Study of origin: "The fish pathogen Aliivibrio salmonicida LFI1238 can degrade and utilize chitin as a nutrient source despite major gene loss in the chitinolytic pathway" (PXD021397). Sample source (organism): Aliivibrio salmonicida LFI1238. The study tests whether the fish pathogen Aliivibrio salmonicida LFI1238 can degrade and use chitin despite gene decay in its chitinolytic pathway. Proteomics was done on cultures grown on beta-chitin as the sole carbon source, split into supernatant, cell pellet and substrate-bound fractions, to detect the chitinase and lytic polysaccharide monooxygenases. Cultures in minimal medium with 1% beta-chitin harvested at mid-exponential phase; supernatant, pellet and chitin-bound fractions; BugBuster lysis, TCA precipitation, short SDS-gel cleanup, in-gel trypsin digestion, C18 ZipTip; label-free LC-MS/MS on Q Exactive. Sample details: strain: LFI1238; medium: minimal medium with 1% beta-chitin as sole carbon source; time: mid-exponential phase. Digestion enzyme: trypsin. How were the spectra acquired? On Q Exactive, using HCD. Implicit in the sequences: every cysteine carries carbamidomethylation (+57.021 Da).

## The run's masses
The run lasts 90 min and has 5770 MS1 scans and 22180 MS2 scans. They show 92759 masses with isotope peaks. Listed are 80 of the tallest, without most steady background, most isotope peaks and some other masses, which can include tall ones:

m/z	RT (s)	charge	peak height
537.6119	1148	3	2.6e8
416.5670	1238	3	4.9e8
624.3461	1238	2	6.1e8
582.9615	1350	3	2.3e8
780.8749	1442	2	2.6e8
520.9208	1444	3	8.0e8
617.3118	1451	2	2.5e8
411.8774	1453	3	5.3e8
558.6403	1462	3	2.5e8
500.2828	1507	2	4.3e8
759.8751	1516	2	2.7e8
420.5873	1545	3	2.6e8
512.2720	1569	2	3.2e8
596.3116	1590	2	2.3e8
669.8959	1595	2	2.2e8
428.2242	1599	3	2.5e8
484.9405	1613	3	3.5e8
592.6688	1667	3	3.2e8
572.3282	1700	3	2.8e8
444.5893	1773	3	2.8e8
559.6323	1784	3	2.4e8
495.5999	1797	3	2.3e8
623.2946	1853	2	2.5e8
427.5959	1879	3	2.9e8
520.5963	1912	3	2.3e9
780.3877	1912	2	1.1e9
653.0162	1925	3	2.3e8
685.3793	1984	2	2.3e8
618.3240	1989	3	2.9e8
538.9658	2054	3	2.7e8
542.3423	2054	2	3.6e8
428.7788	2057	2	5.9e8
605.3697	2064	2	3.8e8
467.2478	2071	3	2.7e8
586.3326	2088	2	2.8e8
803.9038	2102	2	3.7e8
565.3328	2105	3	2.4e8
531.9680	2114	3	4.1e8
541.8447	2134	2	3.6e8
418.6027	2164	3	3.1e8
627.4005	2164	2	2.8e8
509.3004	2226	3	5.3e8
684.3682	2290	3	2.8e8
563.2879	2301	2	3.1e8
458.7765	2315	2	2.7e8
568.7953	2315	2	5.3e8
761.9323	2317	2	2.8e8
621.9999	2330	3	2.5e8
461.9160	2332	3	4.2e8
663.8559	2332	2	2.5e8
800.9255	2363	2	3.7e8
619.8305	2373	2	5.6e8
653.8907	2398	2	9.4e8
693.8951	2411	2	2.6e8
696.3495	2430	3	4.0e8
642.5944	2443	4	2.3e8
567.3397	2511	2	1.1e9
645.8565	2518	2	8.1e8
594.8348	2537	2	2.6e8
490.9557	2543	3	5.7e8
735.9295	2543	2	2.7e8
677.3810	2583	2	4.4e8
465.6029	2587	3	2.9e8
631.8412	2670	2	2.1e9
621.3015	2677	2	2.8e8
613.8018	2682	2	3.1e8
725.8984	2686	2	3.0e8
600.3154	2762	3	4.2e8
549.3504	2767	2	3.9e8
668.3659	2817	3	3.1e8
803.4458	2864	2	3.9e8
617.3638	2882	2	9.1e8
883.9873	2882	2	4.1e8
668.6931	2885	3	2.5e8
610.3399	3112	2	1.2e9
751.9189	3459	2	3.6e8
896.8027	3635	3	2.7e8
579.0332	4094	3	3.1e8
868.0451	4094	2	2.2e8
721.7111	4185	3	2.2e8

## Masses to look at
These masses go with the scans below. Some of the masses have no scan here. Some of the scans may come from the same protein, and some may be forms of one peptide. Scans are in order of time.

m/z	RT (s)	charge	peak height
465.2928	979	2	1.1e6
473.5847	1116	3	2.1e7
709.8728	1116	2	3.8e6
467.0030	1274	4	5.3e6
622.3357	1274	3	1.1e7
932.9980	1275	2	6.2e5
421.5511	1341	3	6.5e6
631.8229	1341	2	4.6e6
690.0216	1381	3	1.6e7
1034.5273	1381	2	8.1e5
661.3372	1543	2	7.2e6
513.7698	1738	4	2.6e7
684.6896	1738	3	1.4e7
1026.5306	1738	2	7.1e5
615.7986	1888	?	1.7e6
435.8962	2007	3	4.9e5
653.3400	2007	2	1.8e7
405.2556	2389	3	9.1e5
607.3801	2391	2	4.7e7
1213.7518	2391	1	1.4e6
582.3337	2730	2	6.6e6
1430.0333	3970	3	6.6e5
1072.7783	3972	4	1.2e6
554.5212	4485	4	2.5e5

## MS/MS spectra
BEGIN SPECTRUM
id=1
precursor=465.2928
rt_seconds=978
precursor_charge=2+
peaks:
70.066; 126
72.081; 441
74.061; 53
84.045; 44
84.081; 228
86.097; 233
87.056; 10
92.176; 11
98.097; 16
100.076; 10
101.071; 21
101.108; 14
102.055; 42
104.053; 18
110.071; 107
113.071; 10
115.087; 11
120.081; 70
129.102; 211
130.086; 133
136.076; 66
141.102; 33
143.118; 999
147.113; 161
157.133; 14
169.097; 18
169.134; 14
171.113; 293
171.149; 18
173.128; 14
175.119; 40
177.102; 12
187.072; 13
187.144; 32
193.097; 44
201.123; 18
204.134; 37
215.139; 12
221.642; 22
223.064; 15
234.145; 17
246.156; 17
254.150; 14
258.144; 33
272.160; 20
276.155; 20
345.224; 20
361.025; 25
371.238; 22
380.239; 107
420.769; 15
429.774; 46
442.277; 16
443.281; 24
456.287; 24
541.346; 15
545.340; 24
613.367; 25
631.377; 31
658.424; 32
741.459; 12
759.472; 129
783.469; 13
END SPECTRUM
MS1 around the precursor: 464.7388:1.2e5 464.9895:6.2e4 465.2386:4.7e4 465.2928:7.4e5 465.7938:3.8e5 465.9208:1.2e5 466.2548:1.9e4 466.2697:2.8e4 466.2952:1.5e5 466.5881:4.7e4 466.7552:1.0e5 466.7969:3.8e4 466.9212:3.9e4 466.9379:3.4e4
Peaks accounted for: y1 (147.113) | y2 (276.155) | y4 (545.340) | y5 (658.424) | y6 (759.472) | y6++ (380.239) | y7++ (429.774) | b2 (171.113) | b3 (272.160) | b5 (541.346) | b7 (783.469) | y1-H2O (129.102) | y1-NH3 (130.086) | y2-H2O (258.144) | y6-H2O (741.459) | y6-H2O++ (371.238) | y7-H2O++ (420.769) | b3-H2O (254.150) | a2 (143.118) | parent-H2O++ (456.287) | internal-VT-CO (173.128) | internal-TI-CO (187.144) | internal-VT (201.123) | internal-TI (215.139) | Imm-V (72.081) | Imm-T (74.061) | Imm-E-H2O (84.045) | Imm-K-NH3 (84.081) | Imm-L/I (86.097) | Imm-K (101.108) | Imm-E (102.055)
Suggested sequence: AVTIRIEK (prob. 99%)
From: Histidinol dehydrogenase (hisD, B6EJ88)

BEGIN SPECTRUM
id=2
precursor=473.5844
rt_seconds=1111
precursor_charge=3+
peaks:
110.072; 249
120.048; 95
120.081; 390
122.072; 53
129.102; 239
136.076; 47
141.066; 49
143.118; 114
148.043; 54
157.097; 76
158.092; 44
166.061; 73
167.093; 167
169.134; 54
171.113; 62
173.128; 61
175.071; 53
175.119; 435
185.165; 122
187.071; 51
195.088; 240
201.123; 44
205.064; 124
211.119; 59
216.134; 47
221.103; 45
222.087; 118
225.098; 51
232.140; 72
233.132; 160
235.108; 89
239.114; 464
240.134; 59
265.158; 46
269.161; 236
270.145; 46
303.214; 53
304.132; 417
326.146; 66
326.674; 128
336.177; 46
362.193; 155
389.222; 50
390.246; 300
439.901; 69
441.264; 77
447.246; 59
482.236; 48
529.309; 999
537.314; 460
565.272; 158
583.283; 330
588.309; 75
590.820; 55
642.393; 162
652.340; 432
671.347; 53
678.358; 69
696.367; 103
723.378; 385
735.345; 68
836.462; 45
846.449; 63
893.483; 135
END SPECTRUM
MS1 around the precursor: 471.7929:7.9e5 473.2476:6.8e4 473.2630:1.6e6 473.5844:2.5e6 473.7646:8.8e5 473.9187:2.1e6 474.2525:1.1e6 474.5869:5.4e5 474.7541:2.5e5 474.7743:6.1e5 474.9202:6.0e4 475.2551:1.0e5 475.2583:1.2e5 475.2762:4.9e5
Peaks accounted for: y1 (175.119) | y2 (303.214) | y3 (390.246) | y4 (537.314) | y4++ (269.161) | y5 (652.340) | y5++ (326.674) | y6 (723.378) | y6++ (362.193) | y7 (836.462) | y8 (893.483) | y8++ (447.246) | y11++ (590.820) | y12+++ (439.901) | b2 (239.114) | b3 (326.146) | b6 (583.283) | b7 (696.367) | y1-NH3 (158.092) | b2-H2O (221.103) | b6-H2O (565.272) | b7-H2O (678.358) | a2 (211.119) | internal-LG-CO (143.118) | internal-LG (171.113) | internal-SL-CO (173.128) | internal-SS (175.071) | internal-AD (187.071) | internal-SL (201.123) | internal-SK (216.134) | internal-HS (225.098) | internal-FS (235.108) | Imm-H (110.072) | Imm-F (120.081)
Suggested sequence: THSSLGLADFSKR (prob. 99%)
From: Histidinol dehydrogenase (hisD, B6EJ88)
Likely also present: VGM(+15.99)IPASVR/2 at m/z 473.26, with b2 (157.097) | b3 (304.132) | y5 (529.309) | y6 (642.393) | y8 (846.449)

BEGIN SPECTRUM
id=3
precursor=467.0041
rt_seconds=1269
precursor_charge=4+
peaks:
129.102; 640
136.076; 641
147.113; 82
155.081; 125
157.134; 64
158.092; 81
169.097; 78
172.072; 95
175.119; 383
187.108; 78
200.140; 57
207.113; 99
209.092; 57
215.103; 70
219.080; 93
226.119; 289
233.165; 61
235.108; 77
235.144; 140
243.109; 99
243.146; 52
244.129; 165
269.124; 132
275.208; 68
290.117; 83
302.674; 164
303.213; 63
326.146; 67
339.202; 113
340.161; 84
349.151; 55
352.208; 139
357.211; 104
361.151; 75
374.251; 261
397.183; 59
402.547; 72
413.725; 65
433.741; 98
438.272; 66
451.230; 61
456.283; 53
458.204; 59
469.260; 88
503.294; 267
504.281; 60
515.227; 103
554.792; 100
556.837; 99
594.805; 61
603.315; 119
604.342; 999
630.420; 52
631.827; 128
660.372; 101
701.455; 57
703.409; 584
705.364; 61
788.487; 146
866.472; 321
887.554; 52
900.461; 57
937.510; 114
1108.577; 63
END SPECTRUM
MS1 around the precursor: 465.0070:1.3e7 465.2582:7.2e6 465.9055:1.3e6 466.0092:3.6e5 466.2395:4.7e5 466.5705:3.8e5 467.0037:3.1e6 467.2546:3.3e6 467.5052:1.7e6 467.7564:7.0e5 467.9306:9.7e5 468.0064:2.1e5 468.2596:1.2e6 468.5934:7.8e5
Peaks accounted for: y1 (175.119) | y2 (303.213) | y3 (374.251) | y4 (503.294) | y5 (604.342) | y5++ (302.674) | y6 (703.409) | y6++ (352.208) | y6+++ (235.144) | y7 (866.472) | y7++ (433.741) | y8 (937.510) | y8++ (469.260) | y10 (1108.577) | y10++ (554.792) | y11++ (603.315) | y11+++ (402.547) | y12++ (631.827) | y13++ (705.364) | b2 (215.103) | b4 (456.283) | b6 (660.372) | y1-NH3 (158.092) | y4-H2O++ (243.146) | y11-NH3++ (594.805) | b4-H2O (438.272) | a2 (187.108) | internal-GP (155.081) | internal-GN (172.072) | internal-AK (200.140) | internal-AY-CO (207.113) | internal-AY (235.108) | internal-GNA (243.109) | internal-DK (244.129) | internal-PGN (269.124) | internal-GPGN (326.146) | internal-PGNA (340.161) | internal-NAY (349.151) | internal-DKI (357.211) | internal-DKIF (504.281) | Imm-Y (136.076)
Suggested sequence: VDKIFGPGNAYVTEAKR (prob. 99%)
From: Histidinol dehydrogenase (hisD, B6EJ88)
Likely also present: M(+15.99)AAPQVSAEILKK/3 at m/z 467.93, with y1 (147.113) | b2 (219.080) | y2 (275.208) | b3 (290.117) | b5 (515.227) | y5 (630.420) | y6 (701.455) | y7 (788.487) | y8 (887.554)

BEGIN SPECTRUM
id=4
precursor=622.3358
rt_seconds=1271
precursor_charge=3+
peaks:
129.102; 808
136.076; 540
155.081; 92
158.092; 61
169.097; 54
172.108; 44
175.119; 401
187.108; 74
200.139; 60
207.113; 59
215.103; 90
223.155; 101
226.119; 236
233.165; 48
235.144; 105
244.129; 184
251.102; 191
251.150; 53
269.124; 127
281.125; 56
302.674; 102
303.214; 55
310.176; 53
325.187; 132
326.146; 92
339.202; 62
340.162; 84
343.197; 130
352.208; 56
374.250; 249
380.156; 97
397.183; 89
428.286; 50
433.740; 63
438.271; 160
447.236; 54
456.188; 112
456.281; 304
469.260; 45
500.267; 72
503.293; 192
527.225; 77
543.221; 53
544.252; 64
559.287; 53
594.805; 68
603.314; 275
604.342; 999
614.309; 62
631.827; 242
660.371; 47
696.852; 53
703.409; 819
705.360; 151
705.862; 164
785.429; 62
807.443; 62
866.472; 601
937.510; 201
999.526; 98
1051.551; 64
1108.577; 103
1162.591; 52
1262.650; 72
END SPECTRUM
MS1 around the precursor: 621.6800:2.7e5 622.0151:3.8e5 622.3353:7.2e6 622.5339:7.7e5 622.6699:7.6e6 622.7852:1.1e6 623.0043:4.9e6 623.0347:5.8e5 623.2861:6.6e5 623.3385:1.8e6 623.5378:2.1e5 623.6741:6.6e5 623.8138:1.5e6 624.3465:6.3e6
The same neutral mass as scan 3, at another charge and at about the same time. The peaks in common include scan 3's y7, y7++, y8, y8++, y10, y11++, y12++ and y13++.
Peaks accounted for: y1 (175.119) | y2 (303.214) | y3 (374.250) | y4 (503.293) | y5 (604.342) | y5++ (302.674) | y6 (703.409) | y6++ (352.208) | y7 (866.472) | y7++ (433.740) | y8 (937.510) | y8++ (469.260) | y9 (1051.551) | y10 (1108.577) | y11++ (603.314) | y12 (1262.650) | y12++ (631.827) | y13++ (705.360) | b2 (215.103) | b3 (343.197) | b4 (456.281) | b6 (660.371) | b10 (999.526) | b10++ (500.267) | b11 (1162.591) | y1-NH3 (158.092) | y11-NH3++ (594.805) | y13-NH3++ (696.852) | b3-H2O (325.187) | b4-H2O (438.271) | a2 (187.108) | a4 (428.286) | internal-GP (155.081) | internal-AK (200.139) | internal-DK (244.129) | internal-PGN (269.124) | internal-GPGN (326.146) | internal-PGNA (340.162) | Imm-Y (136.076) | y13++ isotope (705.862)
Suggested sequence: VDKIFGPGNAYVTEAKR (prob. 99%)
From: Histidinol dehydrogenase (hisD, B6EJ88)

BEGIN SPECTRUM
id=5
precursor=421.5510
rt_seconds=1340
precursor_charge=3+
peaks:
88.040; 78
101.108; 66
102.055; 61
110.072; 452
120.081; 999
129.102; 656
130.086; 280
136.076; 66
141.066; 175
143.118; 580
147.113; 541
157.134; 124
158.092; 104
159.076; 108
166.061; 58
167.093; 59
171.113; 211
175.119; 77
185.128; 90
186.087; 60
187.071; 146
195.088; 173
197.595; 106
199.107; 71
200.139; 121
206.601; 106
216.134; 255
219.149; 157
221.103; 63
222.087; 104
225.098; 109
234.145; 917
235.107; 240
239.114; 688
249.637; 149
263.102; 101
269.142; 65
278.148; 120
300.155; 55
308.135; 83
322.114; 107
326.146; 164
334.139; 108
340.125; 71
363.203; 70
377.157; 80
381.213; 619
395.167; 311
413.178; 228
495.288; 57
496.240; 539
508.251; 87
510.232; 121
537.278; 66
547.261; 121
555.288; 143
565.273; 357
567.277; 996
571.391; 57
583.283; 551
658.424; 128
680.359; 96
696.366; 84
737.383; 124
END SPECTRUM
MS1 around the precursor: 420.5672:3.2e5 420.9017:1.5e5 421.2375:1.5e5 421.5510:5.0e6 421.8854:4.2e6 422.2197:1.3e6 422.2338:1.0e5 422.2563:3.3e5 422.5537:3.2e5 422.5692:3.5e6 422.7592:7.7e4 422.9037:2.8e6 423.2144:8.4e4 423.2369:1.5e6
Compared with scan 2, the neutral mass is about 156.10 Da lighter. Shared peaks include that scan's b2, b3, b6 and b7. Moved by the same mass: that scan's y2 to 147.113 (y1 here), y3 to 234.145 (y2 here), y4 to 381.213 (y3 here), y5 to 496.240 (y4 here), y6 to 567.277 (y5 here).
Peaks accounted for: y1 (147.113) | y2 (234.145) | y3 (381.213) | y4 (496.240) | y5 (567.277) | y6 (680.359) | y7 (737.383) | b2 (239.114) | b3 (326.146) | b4 (413.178) | b6 (583.283) | b7 (696.366) | y1-H2O (129.102) | y1-NH3 (130.086) | y2-H2O (216.134) | y3-H2O (363.203) | b2-H2O (221.103) | b3-H2O (308.135) | b4-H2O (395.167) | b5-H2O (508.251) | b6-H2O (565.273) | a6 (555.288) | internal-LG-CO (143.118) | internal-LA-CO (157.134) | internal-AD-CO (159.076) | internal-LG (171.113) | internal-LA (185.128) | internal-AD (187.071) | internal-HS (225.098) | internal-FS (235.107) | internal-DF (263.102) | internal-LAD (300.155) | internal-ADF (334.139) | Imm-D (88.040) | Imm-K (101.108) | Imm-H (110.072) | Imm-F (120.081)
Suggested sequence: THSSLGLADFSK (prob. 99%)
From: Histidinol dehydrogenase (hisD, B6EJ88)

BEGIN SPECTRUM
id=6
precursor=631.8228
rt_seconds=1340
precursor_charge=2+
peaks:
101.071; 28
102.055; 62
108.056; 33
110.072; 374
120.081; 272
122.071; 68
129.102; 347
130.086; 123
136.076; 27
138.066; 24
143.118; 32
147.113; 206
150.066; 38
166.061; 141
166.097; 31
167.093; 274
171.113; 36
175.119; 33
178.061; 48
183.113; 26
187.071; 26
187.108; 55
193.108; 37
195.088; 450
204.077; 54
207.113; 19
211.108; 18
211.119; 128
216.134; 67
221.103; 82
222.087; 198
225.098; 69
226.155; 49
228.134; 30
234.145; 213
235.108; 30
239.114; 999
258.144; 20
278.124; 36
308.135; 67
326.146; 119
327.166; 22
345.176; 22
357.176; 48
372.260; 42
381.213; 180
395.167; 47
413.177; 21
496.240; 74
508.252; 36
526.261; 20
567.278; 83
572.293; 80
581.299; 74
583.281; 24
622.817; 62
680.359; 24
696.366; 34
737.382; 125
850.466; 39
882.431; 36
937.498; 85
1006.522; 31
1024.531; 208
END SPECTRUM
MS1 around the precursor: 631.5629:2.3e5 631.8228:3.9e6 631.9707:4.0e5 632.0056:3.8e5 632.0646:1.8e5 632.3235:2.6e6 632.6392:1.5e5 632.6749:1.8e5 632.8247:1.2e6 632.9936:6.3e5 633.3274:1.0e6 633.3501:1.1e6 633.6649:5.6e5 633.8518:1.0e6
Same neutral mass as scan 5, at another charge and at about the same time. The peaks in common include scan 5's b7, y1, y2, y3, y4, y5, y6 and y7.
Peaks accounted for: y1 (147.113) | y2 (234.145) | y3 (381.213) | y4 (496.240) | y5 (567.278) | y6 (680.359) | y7 (737.382) | y8 (850.466) | y9 (937.498) | y10 (1024.531) | y11++ (581.299) | b2 (239.114) | b3 (326.146) | b4 (413.177) | b5 (526.261) | b6 (583.281) | b7 (696.366) | b9 (882.431) | y1-H2O (129.102) | y1-NH3 (130.086) | y2-H2O (216.134) | y10-H2O (1006.522) | y11-H2O++ (572.293) | b2-H2O (221.103) | b3-H2O (308.135) | b4-H2O (395.167) | b5-H2O (508.252) | a2 (211.119) | parent-H2O++ (622.817) | internal-LG-CO (143.118) | internal-LG (171.113) | internal-AD (187.071) | internal-FS-CO (207.113) | internal-HS (225.098) | internal-FS (235.108) | internal-SLG (258.144) | internal-SSLG (345.176) | internal-GLAD (357.176) | Imm-H (110.072) | Imm-F (120.081)
Suggested sequence: THSSLGLADFSK (prob. 99%)
From: Histidinol dehydrogenase (hisD, B6EJ88)

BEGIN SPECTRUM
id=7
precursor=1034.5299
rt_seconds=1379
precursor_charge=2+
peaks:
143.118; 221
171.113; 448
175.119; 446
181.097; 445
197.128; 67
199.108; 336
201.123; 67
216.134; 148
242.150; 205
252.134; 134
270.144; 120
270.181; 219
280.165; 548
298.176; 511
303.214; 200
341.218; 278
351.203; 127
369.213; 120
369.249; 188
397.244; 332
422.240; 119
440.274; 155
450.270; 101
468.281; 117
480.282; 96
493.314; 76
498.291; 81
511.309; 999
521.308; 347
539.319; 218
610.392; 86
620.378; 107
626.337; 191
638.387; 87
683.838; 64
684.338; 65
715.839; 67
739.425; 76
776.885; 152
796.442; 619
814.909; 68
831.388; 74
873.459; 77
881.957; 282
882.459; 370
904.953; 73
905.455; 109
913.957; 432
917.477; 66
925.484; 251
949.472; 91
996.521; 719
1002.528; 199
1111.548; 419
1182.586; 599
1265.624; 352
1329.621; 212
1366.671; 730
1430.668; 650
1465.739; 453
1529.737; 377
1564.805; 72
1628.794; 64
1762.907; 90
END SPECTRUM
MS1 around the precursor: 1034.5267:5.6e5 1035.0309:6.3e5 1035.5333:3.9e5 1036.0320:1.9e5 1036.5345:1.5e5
Peaks accounted for: y1 (175.119) | y2 (303.214) | y3 (440.274) | y4 (511.309) | y5 (626.337) | y7 (796.442) | y8 (925.484) | y9 (996.521) | y10 (1111.548) | y11 (1182.586) | y13 (1430.668) | y13++ (715.839) | y14 (1529.737) | y15++ (814.909) | y17++ (913.957) | y18++ (949.472) | b2 (171.113) | b3 (242.150) | b6 (539.319) | b7 (638.387) | b17 (1628.794) | y12-CH4SO (1265.624) | y13-CH4SO (1366.671) | y13-CH4SO++ (683.838) | y14-CH4SO (1465.739) | y15-CH4SO (1564.805) | y17-CH4SO (1762.907) | y17-CH4SO++ (881.957) | y17-H2O++ (904.953) | y18-CH4SO++ (917.477) | b5-H2O (422.240) | b6-H2O (521.308) | b7-H2O (620.378) | a2 (143.118) | a7 (610.392) | parent-CH4SO++ (1002.528) | internal-PT-H2O (181.097) | internal-PT (199.108) | internal-TV (201.123) | internal-APT-H2O (252.134) | internal-APT (270.144) | internal-PTV-H2O (280.165) | internal-PTV (298.176) | internal-APTV (369.213) | internal-PTVV (397.244) | internal-PTVVT (498.291) | y13-CH4SO++ isotope (684.338) | y17-CH4SO++ isotope (882.459) | y17-H2O++ isotope (905.455)
Suggested sequence: GLAPTVVTM(+15.99)ADAEGLDAHKR (prob. 99%)
From: Histidinol dehydrogenase (hisD, B6EJ88)

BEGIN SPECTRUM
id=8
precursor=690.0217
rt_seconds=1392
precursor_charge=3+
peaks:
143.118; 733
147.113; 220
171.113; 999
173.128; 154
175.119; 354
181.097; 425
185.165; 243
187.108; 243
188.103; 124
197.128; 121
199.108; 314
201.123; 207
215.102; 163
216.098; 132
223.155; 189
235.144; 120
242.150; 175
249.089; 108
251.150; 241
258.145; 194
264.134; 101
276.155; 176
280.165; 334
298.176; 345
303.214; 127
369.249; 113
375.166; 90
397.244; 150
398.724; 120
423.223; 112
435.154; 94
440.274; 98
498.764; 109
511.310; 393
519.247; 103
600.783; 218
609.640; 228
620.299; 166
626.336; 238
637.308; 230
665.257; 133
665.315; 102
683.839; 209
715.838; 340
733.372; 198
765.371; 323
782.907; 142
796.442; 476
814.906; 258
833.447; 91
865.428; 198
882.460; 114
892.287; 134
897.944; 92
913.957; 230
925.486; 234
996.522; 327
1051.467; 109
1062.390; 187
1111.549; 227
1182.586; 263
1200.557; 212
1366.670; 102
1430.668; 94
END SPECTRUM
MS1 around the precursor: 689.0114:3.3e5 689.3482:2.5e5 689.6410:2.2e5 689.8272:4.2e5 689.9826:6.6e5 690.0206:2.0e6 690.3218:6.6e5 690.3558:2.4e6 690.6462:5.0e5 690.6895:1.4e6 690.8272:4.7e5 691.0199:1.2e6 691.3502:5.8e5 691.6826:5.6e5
Same neutral mass as scan 7, in a different charge state and at about the same time. Recurring here: that scan's y8, y9, y10, y11, y13, y13++, y15++ and y17++.
Peaks accounted for: y1 (175.119) | y2 (303.214) | y3 (440.274) | y4 (511.310) | y5 (626.336) | y7 (796.442) | y7++ (398.724) | y8 (925.486) | y9 (996.522) | y9++ (498.764) | y10 (1111.549) | y11 (1182.586) | y12++ (665.315) | y13 (1430.668) | y13++ (715.838) | y14++ (765.371) | y15++ (814.906) | y16++ (865.428) | y17++ (913.957) | y17+++ (609.640) | b2 (171.113) | b3 (242.150) | y13-CH4SO (1366.670) | y13-CH4SO++ (683.839) | y14-CH4SO++ (733.372) | y15-CH4SO++ (782.907) | a2 (143.118) | internal-TV-CO (173.128) | internal-PT-H2O (181.097) | internal-PT (199.108) | internal-TV (201.123) | internal-TM(+15.99) (249.089) | internal-PTV-H2O (280.165) | internal-PTV (298.176) | internal-PTVV (397.244) | internal-TM(+15.99)AD (435.154)
Suggested sequence: GLAPTVVTM(+15.99)ADAEGLDAHKR (prob. 99%)
From: Histidinol dehydrogenase (hisD, B6EJ88)

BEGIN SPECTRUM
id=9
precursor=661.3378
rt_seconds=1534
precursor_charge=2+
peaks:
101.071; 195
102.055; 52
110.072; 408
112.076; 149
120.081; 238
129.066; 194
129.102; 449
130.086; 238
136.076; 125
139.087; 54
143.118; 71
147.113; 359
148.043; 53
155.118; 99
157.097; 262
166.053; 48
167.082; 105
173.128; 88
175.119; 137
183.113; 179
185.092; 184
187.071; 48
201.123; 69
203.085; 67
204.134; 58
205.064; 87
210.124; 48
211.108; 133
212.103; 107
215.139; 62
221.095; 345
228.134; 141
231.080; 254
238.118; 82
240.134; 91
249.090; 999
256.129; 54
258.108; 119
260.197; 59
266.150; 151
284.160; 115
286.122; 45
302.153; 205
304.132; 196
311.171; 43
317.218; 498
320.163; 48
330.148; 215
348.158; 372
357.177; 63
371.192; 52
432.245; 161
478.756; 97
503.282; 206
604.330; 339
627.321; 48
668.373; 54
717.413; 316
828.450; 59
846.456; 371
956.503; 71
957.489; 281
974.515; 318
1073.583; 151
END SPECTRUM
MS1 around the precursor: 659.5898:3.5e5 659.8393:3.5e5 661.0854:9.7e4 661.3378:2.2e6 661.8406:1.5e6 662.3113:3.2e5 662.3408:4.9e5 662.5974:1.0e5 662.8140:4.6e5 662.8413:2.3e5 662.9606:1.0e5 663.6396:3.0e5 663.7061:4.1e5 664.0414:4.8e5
Peaks accounted for: y1 (147.113) | y2 (260.197) | y3 (317.218) | y4 (432.245) | y5 (503.282) | y6 (604.330) | y7 (717.413) | y8 (846.456) | y9 (974.515) | y10 (1073.583) | b2 (249.090) | b3 (348.158) | y1-H2O (129.102) | y1-NH3 (130.086) | y8-H2O (828.450) | y9-H2O (956.503) | y9-NH3 (957.489) | y9-H2O++ (478.756) | b2-CH4SO (185.092) | b2-H2O (231.080) | b3-CH4SO (284.160) | b3-H2O (330.148) | a2 (221.095) | a3 (320.163) | internal-TV-CO (173.128) | internal-TV-H2O (183.113) | internal-AD (187.071) | internal-TV (201.123) | internal-LT (215.139) | internal-VQ (228.134) | internal-QE (258.108) | internal-VQE (357.177) | internal-QEL (371.192) | Imm-Q (101.071) | Imm-E (102.055)
Suggested sequence: M(+15.99)TVQELTADGLK (prob. 99%)
From: Histidinol dehydrogenase (hisD, B6EJ88)

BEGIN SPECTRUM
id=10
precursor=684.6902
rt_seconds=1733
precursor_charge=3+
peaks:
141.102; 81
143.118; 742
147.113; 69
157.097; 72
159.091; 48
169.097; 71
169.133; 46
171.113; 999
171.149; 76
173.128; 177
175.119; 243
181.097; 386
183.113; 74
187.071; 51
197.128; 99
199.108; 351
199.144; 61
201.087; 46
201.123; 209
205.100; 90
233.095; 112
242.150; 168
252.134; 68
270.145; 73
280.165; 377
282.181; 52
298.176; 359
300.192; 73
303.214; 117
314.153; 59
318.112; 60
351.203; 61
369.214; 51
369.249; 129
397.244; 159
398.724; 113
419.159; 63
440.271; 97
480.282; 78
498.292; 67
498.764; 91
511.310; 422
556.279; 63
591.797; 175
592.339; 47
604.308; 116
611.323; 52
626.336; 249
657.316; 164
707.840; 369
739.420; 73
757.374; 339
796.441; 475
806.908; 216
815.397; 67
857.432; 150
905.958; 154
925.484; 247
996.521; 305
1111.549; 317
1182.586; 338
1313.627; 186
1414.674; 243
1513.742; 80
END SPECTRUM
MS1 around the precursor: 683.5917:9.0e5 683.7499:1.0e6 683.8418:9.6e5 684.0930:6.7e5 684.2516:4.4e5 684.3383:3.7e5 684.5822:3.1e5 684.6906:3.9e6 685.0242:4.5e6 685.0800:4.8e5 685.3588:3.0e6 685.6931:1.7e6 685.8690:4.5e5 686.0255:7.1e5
Compared with scan 8, the neutral mass is about 15.99 Da lighter. Shared peaks include that scan's y5, y7, y7++, y8, y9, y9++, y10 and y11. Moved by the same mass, divided by the ion's charge: scan 8's y12++ to 657.316, y13 to 1414.674, y13++ to 707.840, y14++ to 757.374, y15++ to 806.908.
Peaks accounted for: y1 (175.119) | y2 (303.214) | y3 (440.271) | y4 (511.310) | y5 (626.336) | y7 (796.441) | y7++ (398.724) | y8 (925.484) | y9 (996.521) | y9++ (498.764) | y10 (1111.549) | y10++ (556.279) | y11 (1182.586) | y11++ (591.797) | y12++ (657.316) | y13 (1414.674) | y13++ (707.840) | y14 (1513.742) | y14++ (757.374) | y15++ (806.908) | y16++ (857.432) | y17++ (905.958) | y17+++ (604.308) | b2 (171.113) | b3 (242.150) | a2 (143.118) | internal-AP-CO (141.102) | internal-AP (169.097) | internal-VV-CO (171.149) | internal-TV-CO (173.128) | internal-PT-H2O (181.097) | internal-TV-H2O (183.113) | internal-AD (187.071) | internal-PT (199.108) | internal-VV (199.144) | internal-AE (201.087) | internal-TV (201.123) | internal-TM-CO (205.100) | internal-TM (233.095) | internal-APT-H2O (252.134) | internal-APT (270.145) | internal-PTV-H2O (280.165) | internal-LAP (282.181) | internal-PTV (298.176) | internal-TVV (300.192) | internal-MAD (318.112) | internal-APTV (369.214) | internal-PTVV (397.244) | internal-TMAD (419.159) | internal-PTVVT (498.292)
Suggested sequence: GLAPTVVTMADAEGLDAHKR (prob. 99%)
From: Histidinol dehydrogenase (hisD, B6EJ88)

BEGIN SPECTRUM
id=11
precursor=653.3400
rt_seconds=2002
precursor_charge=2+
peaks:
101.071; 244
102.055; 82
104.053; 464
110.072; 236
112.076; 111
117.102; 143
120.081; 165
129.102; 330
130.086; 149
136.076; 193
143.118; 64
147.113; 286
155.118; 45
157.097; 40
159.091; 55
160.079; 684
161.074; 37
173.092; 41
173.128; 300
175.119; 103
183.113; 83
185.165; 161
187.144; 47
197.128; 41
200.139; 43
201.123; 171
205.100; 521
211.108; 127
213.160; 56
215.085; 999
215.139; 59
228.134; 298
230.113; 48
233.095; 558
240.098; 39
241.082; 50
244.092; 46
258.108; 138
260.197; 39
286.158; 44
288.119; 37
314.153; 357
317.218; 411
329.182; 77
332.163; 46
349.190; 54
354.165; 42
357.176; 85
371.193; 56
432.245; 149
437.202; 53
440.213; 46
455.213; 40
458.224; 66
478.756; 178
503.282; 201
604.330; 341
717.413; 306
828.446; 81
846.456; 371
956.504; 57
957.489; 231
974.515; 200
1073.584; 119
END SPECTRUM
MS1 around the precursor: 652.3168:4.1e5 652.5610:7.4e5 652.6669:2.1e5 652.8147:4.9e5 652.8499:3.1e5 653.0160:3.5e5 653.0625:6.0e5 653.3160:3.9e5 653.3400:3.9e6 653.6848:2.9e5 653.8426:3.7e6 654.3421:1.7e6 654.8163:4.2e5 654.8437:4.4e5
Relative to scan 9, the neutral mass is about 16.00 Da lighter. Shared peaks include scan 9's y3, y4, y5, y6, y7, y8, y9 and y10. Moved by the same mass: scan 9's b2 to 233.095, b3 to 332.163.
Peaks accounted for: y1 (147.113) | y2 (260.197) | y3 (317.218) | y4 (432.245) | y5 (503.282) | y6 (604.330) | y7 (717.413) | y8 (846.456) | y9 (974.515) | y10 (1073.584) | b2 (233.095) | b3 (332.163) | y1-H2O (129.102) | y1-NH3 (130.086) | y8-H2O (828.446) | y9-H2O (956.504) | y9-NH3 (957.489) | y9-H2O++ (478.756) | b2-H2O (215.085) | b3-H2O (314.153) | a2 (205.100) | internal-TA (173.092) | internal-TV-CO (173.128) | internal-TV-H2O (183.113) | internal-LT-CO (187.144) | internal-LT-H2O (197.128) | internal-VQ-CO (200.139) | internal-TV (201.123) | internal-LT (215.139) | internal-VQ (228.134) | internal-QE-CO (230.113) | internal-QE-H2O (240.098) | internal-ADG (244.092) | internal-QE (258.108) | internal-TAD (288.119) | internal-TVQ (329.182) | internal-VQE (357.176) | internal-QEL (371.193) | internal-TVQE (458.224) | Imm-Q (101.071) | Imm-E (102.055) | Imm-M (104.053)
Suggested sequence: MTVQELTADGLK (prob. 99%)
From: Histidinol dehydrogenase (hisD, B6EJ88)

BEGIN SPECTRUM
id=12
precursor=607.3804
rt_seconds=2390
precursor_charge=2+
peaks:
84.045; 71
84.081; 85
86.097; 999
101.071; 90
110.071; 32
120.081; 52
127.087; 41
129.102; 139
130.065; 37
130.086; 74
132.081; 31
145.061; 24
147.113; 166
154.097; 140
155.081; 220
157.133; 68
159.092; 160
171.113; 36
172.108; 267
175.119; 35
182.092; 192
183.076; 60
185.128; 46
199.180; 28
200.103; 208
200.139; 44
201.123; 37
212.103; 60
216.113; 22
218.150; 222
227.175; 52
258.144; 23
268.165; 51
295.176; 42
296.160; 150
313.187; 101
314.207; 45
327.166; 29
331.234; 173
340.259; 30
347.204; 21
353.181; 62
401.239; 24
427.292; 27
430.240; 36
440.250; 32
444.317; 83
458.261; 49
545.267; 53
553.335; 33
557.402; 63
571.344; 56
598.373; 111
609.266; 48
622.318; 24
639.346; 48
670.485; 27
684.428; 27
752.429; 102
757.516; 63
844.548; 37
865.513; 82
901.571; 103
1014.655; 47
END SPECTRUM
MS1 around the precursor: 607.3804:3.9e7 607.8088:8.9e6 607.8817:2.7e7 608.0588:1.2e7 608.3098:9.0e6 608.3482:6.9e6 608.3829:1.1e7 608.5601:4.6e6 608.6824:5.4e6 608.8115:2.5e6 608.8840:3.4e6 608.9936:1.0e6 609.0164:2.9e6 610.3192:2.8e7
Peaks accounted for: y1 (147.113) | y2 (218.150) | y3 (331.234) | y4 (444.317) | y5 (557.402) | y6 (670.485) | y7 (757.516) | y8 (844.548) | y9 (901.571) | y10 (1014.655) | b2 (200.103) | b3 (313.187) | y1-H2O (129.102) | y1-NH3 (130.086) | y2-H2O (200.139) | y2-NH3 (201.123) | y3-NH3 (314.207) | y4-NH3 (427.292) | b2-H2O (182.092) | b2-NH3 (183.076) | b3-H2O (295.176) | b3-NH3 (296.160) | b4-NH3 (353.181) | b7-H2O (639.346) | b8-H2O (752.429) | b9-H2O (865.513) | a1 (101.071) | a2 (172.108) | parent-H2O++ (598.373) | internal-GS (145.061) | internal-AL-CO (157.133) | internal-LG (171.113) | internal-AL (185.128) | internal-LL-CO (199.180) | internal-LL (227.175) | internal-LGS (258.144) | internal-LLI (340.259) | internal-SSLL (401.239) | Imm-Q-NH3 (84.045) | Imm-K-NH3 (84.081) | Imm-L/I (86.097)
Suggested sequence: QALGSSLLIIAK (prob. 99%)
From: Histidinol dehydrogenase (hisD, B6EJ88)

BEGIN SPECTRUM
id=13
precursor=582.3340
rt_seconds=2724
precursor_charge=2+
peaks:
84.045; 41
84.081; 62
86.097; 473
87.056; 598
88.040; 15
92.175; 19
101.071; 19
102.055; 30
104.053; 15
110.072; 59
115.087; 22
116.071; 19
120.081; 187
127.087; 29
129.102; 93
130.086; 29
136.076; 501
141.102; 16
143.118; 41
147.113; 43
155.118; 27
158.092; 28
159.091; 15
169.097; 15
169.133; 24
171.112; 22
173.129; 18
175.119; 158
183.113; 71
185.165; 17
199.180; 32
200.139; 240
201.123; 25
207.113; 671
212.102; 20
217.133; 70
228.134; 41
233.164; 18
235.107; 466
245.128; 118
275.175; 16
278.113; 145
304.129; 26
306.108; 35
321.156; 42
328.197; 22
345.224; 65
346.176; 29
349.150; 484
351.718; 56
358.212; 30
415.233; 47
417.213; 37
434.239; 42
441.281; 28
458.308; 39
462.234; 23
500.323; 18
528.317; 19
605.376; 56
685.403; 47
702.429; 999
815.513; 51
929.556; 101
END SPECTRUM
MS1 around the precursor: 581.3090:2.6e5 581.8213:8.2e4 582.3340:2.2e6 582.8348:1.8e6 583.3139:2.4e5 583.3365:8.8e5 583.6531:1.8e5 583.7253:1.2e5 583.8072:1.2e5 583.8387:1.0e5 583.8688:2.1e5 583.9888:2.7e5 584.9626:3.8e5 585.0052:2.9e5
Peaks accounted for: y1 (175.119) | y3 (345.224) | y4 (458.308) | y5 (605.376) | y6 (702.429) | y6++ (351.718) | y7 (815.513) | y8 (929.556) | b2 (235.107) | b3 (349.150) | b4 (462.234) | y1-NH3 (158.092) | y3-NH3 (328.197) | y4-NH3 (441.281) | y6-NH3 (685.403) | a2 (207.113) | a3 (321.156) | a4 (434.239) | internal-IG-CO (143.118) | internal-IG (171.112) | internal-NI-CO (200.139) | internal-PF-CO (217.133) | internal-NI (228.134) | internal-PF (245.128) | internal-YN (278.113) | internal-IPF (358.212) | internal-PFIG (415.233) | internal-PFIGI (528.317) | Imm-L/I (86.097) | Imm-N (87.056) | Imm-F (120.081) | Imm-Y (136.076)
Suggested sequence: AYNIPFIGIR (prob. 99%)
From: Phosphorylase (VSAL_I1055, B6EIU6)

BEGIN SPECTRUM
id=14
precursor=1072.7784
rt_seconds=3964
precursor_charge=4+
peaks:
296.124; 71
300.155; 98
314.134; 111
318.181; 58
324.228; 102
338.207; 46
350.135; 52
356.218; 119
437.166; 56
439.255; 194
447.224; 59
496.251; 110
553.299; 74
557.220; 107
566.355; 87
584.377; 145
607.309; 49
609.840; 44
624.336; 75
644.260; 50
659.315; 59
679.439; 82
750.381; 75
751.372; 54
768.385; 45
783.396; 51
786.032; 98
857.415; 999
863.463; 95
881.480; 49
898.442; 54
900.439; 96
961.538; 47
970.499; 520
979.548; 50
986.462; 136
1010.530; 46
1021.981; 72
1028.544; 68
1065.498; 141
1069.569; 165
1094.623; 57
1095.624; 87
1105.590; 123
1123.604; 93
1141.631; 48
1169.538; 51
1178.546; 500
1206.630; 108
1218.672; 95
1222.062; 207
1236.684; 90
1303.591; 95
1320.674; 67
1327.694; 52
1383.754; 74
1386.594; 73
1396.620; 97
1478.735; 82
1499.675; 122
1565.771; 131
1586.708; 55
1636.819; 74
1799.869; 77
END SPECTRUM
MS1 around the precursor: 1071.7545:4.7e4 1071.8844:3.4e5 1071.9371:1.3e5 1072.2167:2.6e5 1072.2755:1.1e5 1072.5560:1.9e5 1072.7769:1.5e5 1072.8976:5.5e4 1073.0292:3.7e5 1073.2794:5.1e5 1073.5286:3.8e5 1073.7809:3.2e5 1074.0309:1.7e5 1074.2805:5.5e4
Peaks accounted for: y4 (496.251) | y5 (659.315) | y7 (857.415) | y8 (970.499) | y9 (1069.569) | y10 (1206.630) | y11 (1320.674) | y13 (1478.735) | y14 (1565.771) | y14++ (783.396) | y15 (1636.819) | y16 (1799.869) | y16++ (900.439) | y18++ (986.462) | y19++ (1021.981) | y20++ (1065.498) | y22++ (1178.546) | y22+++ (786.032) | y23++ (1222.062) | y24++ (1303.591) | y26++ (1396.620) | b3 (356.218) | b5 (566.355) | b6 (679.439) | b9 (979.548) | b11 (1123.604) | b12 (1236.684) | b13 (1383.754) | y22-H2O++ (1169.538) | b3-H2O (338.207) | b9-H2O (961.538) | b11-H2O (1105.590) | b12-H2O (1218.672) | internal-SPE-H2O (296.124) | internal-LGE (300.155) | internal-SPE (314.134) | internal-FLG (318.181) | internal-LLP (324.228) | internal-GEY (350.135) | internal-GEYS (437.166) | internal-PLLD (439.255) | internal-FLGE (447.224) | internal-PLLDN (553.299) | internal-PESAGD (557.220) | internal-PLLDNA (624.336)
Suggested sequence: ELLPLLDNAGSIFLGEYSPESAGDYASGTNHVLPTYGYTR (prob. 99%)
From: Histidinol dehydrogenase (hisD, B6EJ88)

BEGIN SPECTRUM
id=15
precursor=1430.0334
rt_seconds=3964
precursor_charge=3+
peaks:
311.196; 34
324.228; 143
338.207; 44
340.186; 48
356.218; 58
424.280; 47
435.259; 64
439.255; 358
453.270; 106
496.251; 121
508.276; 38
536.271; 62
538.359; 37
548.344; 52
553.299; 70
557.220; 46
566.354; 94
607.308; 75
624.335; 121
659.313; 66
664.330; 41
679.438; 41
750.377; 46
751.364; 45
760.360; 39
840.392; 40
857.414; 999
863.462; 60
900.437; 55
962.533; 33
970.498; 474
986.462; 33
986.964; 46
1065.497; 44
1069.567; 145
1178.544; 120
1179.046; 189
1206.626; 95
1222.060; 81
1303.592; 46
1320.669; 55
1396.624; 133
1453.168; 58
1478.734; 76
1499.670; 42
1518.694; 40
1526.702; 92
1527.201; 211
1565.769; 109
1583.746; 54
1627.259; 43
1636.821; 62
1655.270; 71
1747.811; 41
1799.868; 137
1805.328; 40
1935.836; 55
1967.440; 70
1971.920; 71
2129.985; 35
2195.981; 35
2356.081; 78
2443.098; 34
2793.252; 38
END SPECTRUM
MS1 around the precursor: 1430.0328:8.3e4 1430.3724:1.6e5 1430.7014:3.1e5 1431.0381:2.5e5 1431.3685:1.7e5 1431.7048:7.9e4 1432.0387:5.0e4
Same neutral mass as scan 14, at another charge and at about the same time. Shared peaks include that scan's y16, y16++, y18++, y20++, y22++, y23++, y24++ and y26++.
Peaks accounted for: y4 (496.251) | y5 (659.313) | y6 (760.360) | y7 (857.414) | y8 (970.498) | y9 (1069.567) | y10 (1206.626) | y11 (1320.669) | y13 (1478.734) | y14 (1565.769) | y16 (1799.868) | y16++ (900.437) | y18 (1971.920) | y18++ (986.462) | y20 (2129.985) | y20++ (1065.497) | y22 (2356.081) | y22++ (1178.544) | y23 (2443.098) | y23++ (1222.060) | y24++ (1303.592) | y26++ (1396.624) | y27++ (1453.168) | y28++ (1526.702) | y31++ (1655.270) | y33++ (1747.811) | y34++ (1805.328) | b3 (356.218) | b4 (453.270) | b5 (566.354) | b6 (679.438) | y7-NH3 (840.392) | b3-H2O (338.207) | b4-H2O (435.259) | b5-H2O (548.344) | a5 (538.359) | internal-LLP (324.228) | internal-PLLD (439.255) | internal-PLLDN (553.299) | internal-PESAGD (557.220) | internal-PLLDNA (624.335) | y18++ isotope (986.964) | y22++ isotope (1179.046) | y28++ isotope (1527.201)
Suggested sequence: ELLPLLDNAGSIFLGEYSPESAGDYASGTNHVLPTYGYTR (prob. 99%)
From: Histidinol dehydrogenase (hisD, B6EJ88)

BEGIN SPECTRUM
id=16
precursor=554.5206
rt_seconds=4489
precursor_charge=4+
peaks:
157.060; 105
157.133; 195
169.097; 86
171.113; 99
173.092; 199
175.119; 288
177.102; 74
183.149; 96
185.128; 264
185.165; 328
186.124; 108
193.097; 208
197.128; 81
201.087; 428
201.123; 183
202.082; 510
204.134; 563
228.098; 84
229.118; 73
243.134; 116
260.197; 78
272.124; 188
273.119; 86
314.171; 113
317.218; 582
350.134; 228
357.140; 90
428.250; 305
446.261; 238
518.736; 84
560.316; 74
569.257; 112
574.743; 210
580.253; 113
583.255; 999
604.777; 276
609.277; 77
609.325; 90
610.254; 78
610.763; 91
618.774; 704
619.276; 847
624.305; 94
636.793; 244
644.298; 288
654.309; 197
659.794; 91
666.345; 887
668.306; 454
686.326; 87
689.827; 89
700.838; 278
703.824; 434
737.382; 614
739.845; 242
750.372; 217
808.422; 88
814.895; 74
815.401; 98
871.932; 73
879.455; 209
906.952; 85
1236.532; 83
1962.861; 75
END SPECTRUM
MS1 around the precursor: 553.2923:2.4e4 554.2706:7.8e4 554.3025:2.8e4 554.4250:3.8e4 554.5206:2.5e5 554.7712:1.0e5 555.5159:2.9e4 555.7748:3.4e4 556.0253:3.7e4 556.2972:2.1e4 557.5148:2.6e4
Peaks accounted for: no ion series assigned
Suggested sequence: unidentified

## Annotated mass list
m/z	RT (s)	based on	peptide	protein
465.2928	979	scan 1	AVTIRIEK	hisD
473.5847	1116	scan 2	THSSLGLADFSKR	hisD
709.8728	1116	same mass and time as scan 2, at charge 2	THSSLGLADFSKR	hisD
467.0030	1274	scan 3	VDKIFGPGNAYVTEAKR	hisD
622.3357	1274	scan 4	VDKIFGPGNAYVTEAKR	hisD
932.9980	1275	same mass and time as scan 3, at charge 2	VDKIFGPGNAYVTEAKR	hisD
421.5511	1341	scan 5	THSSLGLADFSK	hisD
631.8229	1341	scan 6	THSSLGLADFSK	hisD
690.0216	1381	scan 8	GLAPTVVTM(+15.99)ADAEGLDAHKR	hisD
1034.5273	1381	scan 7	GLAPTVVTM(+15.99)ADAEGLDAHKR	hisD
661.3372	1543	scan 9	M(+15.99)TVQELTADGLK	hisD
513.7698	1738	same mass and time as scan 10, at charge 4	GLAPTVVTMADAEGLDAHKR	hisD
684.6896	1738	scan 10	GLAPTVVTMADAEGLDAHKR	hisD
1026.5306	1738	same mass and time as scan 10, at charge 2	GLAPTVVTMADAEGLDAHKR	hisD
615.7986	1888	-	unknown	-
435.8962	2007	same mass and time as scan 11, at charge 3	MTVQELTADGLK	hisD
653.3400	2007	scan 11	MTVQELTADGLK	hisD
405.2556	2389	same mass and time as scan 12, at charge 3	QALGSSLLIIAK	hisD
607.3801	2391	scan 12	QALGSSLLIIAK	hisD
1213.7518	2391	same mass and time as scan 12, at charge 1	QALGSSLLIIAK	hisD
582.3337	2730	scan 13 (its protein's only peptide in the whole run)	AYNIPFIGIR	Phosphorylase (B6EIU6) (rests on one peptide)
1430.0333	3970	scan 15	ELLPLLDNAGSIFLGEYSPESAGDYASGTNHVLPTYGYTR	hisD
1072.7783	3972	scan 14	ELLPLLDNAGSIFLGEYSPESAGDYASGTNHVLPTYGYTR	hisD
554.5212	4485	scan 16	unknown	-

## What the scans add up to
- Scans 1, 2, 3, 4, 5, 6, 7, 8, 9, 10, 11, 12, 14 and 15: 8 peptides of Histidinol dehydrogenase (hisD, B6EJ88). These scans cover residues 200-216, 297-308 and 334-426 of its 431 residues.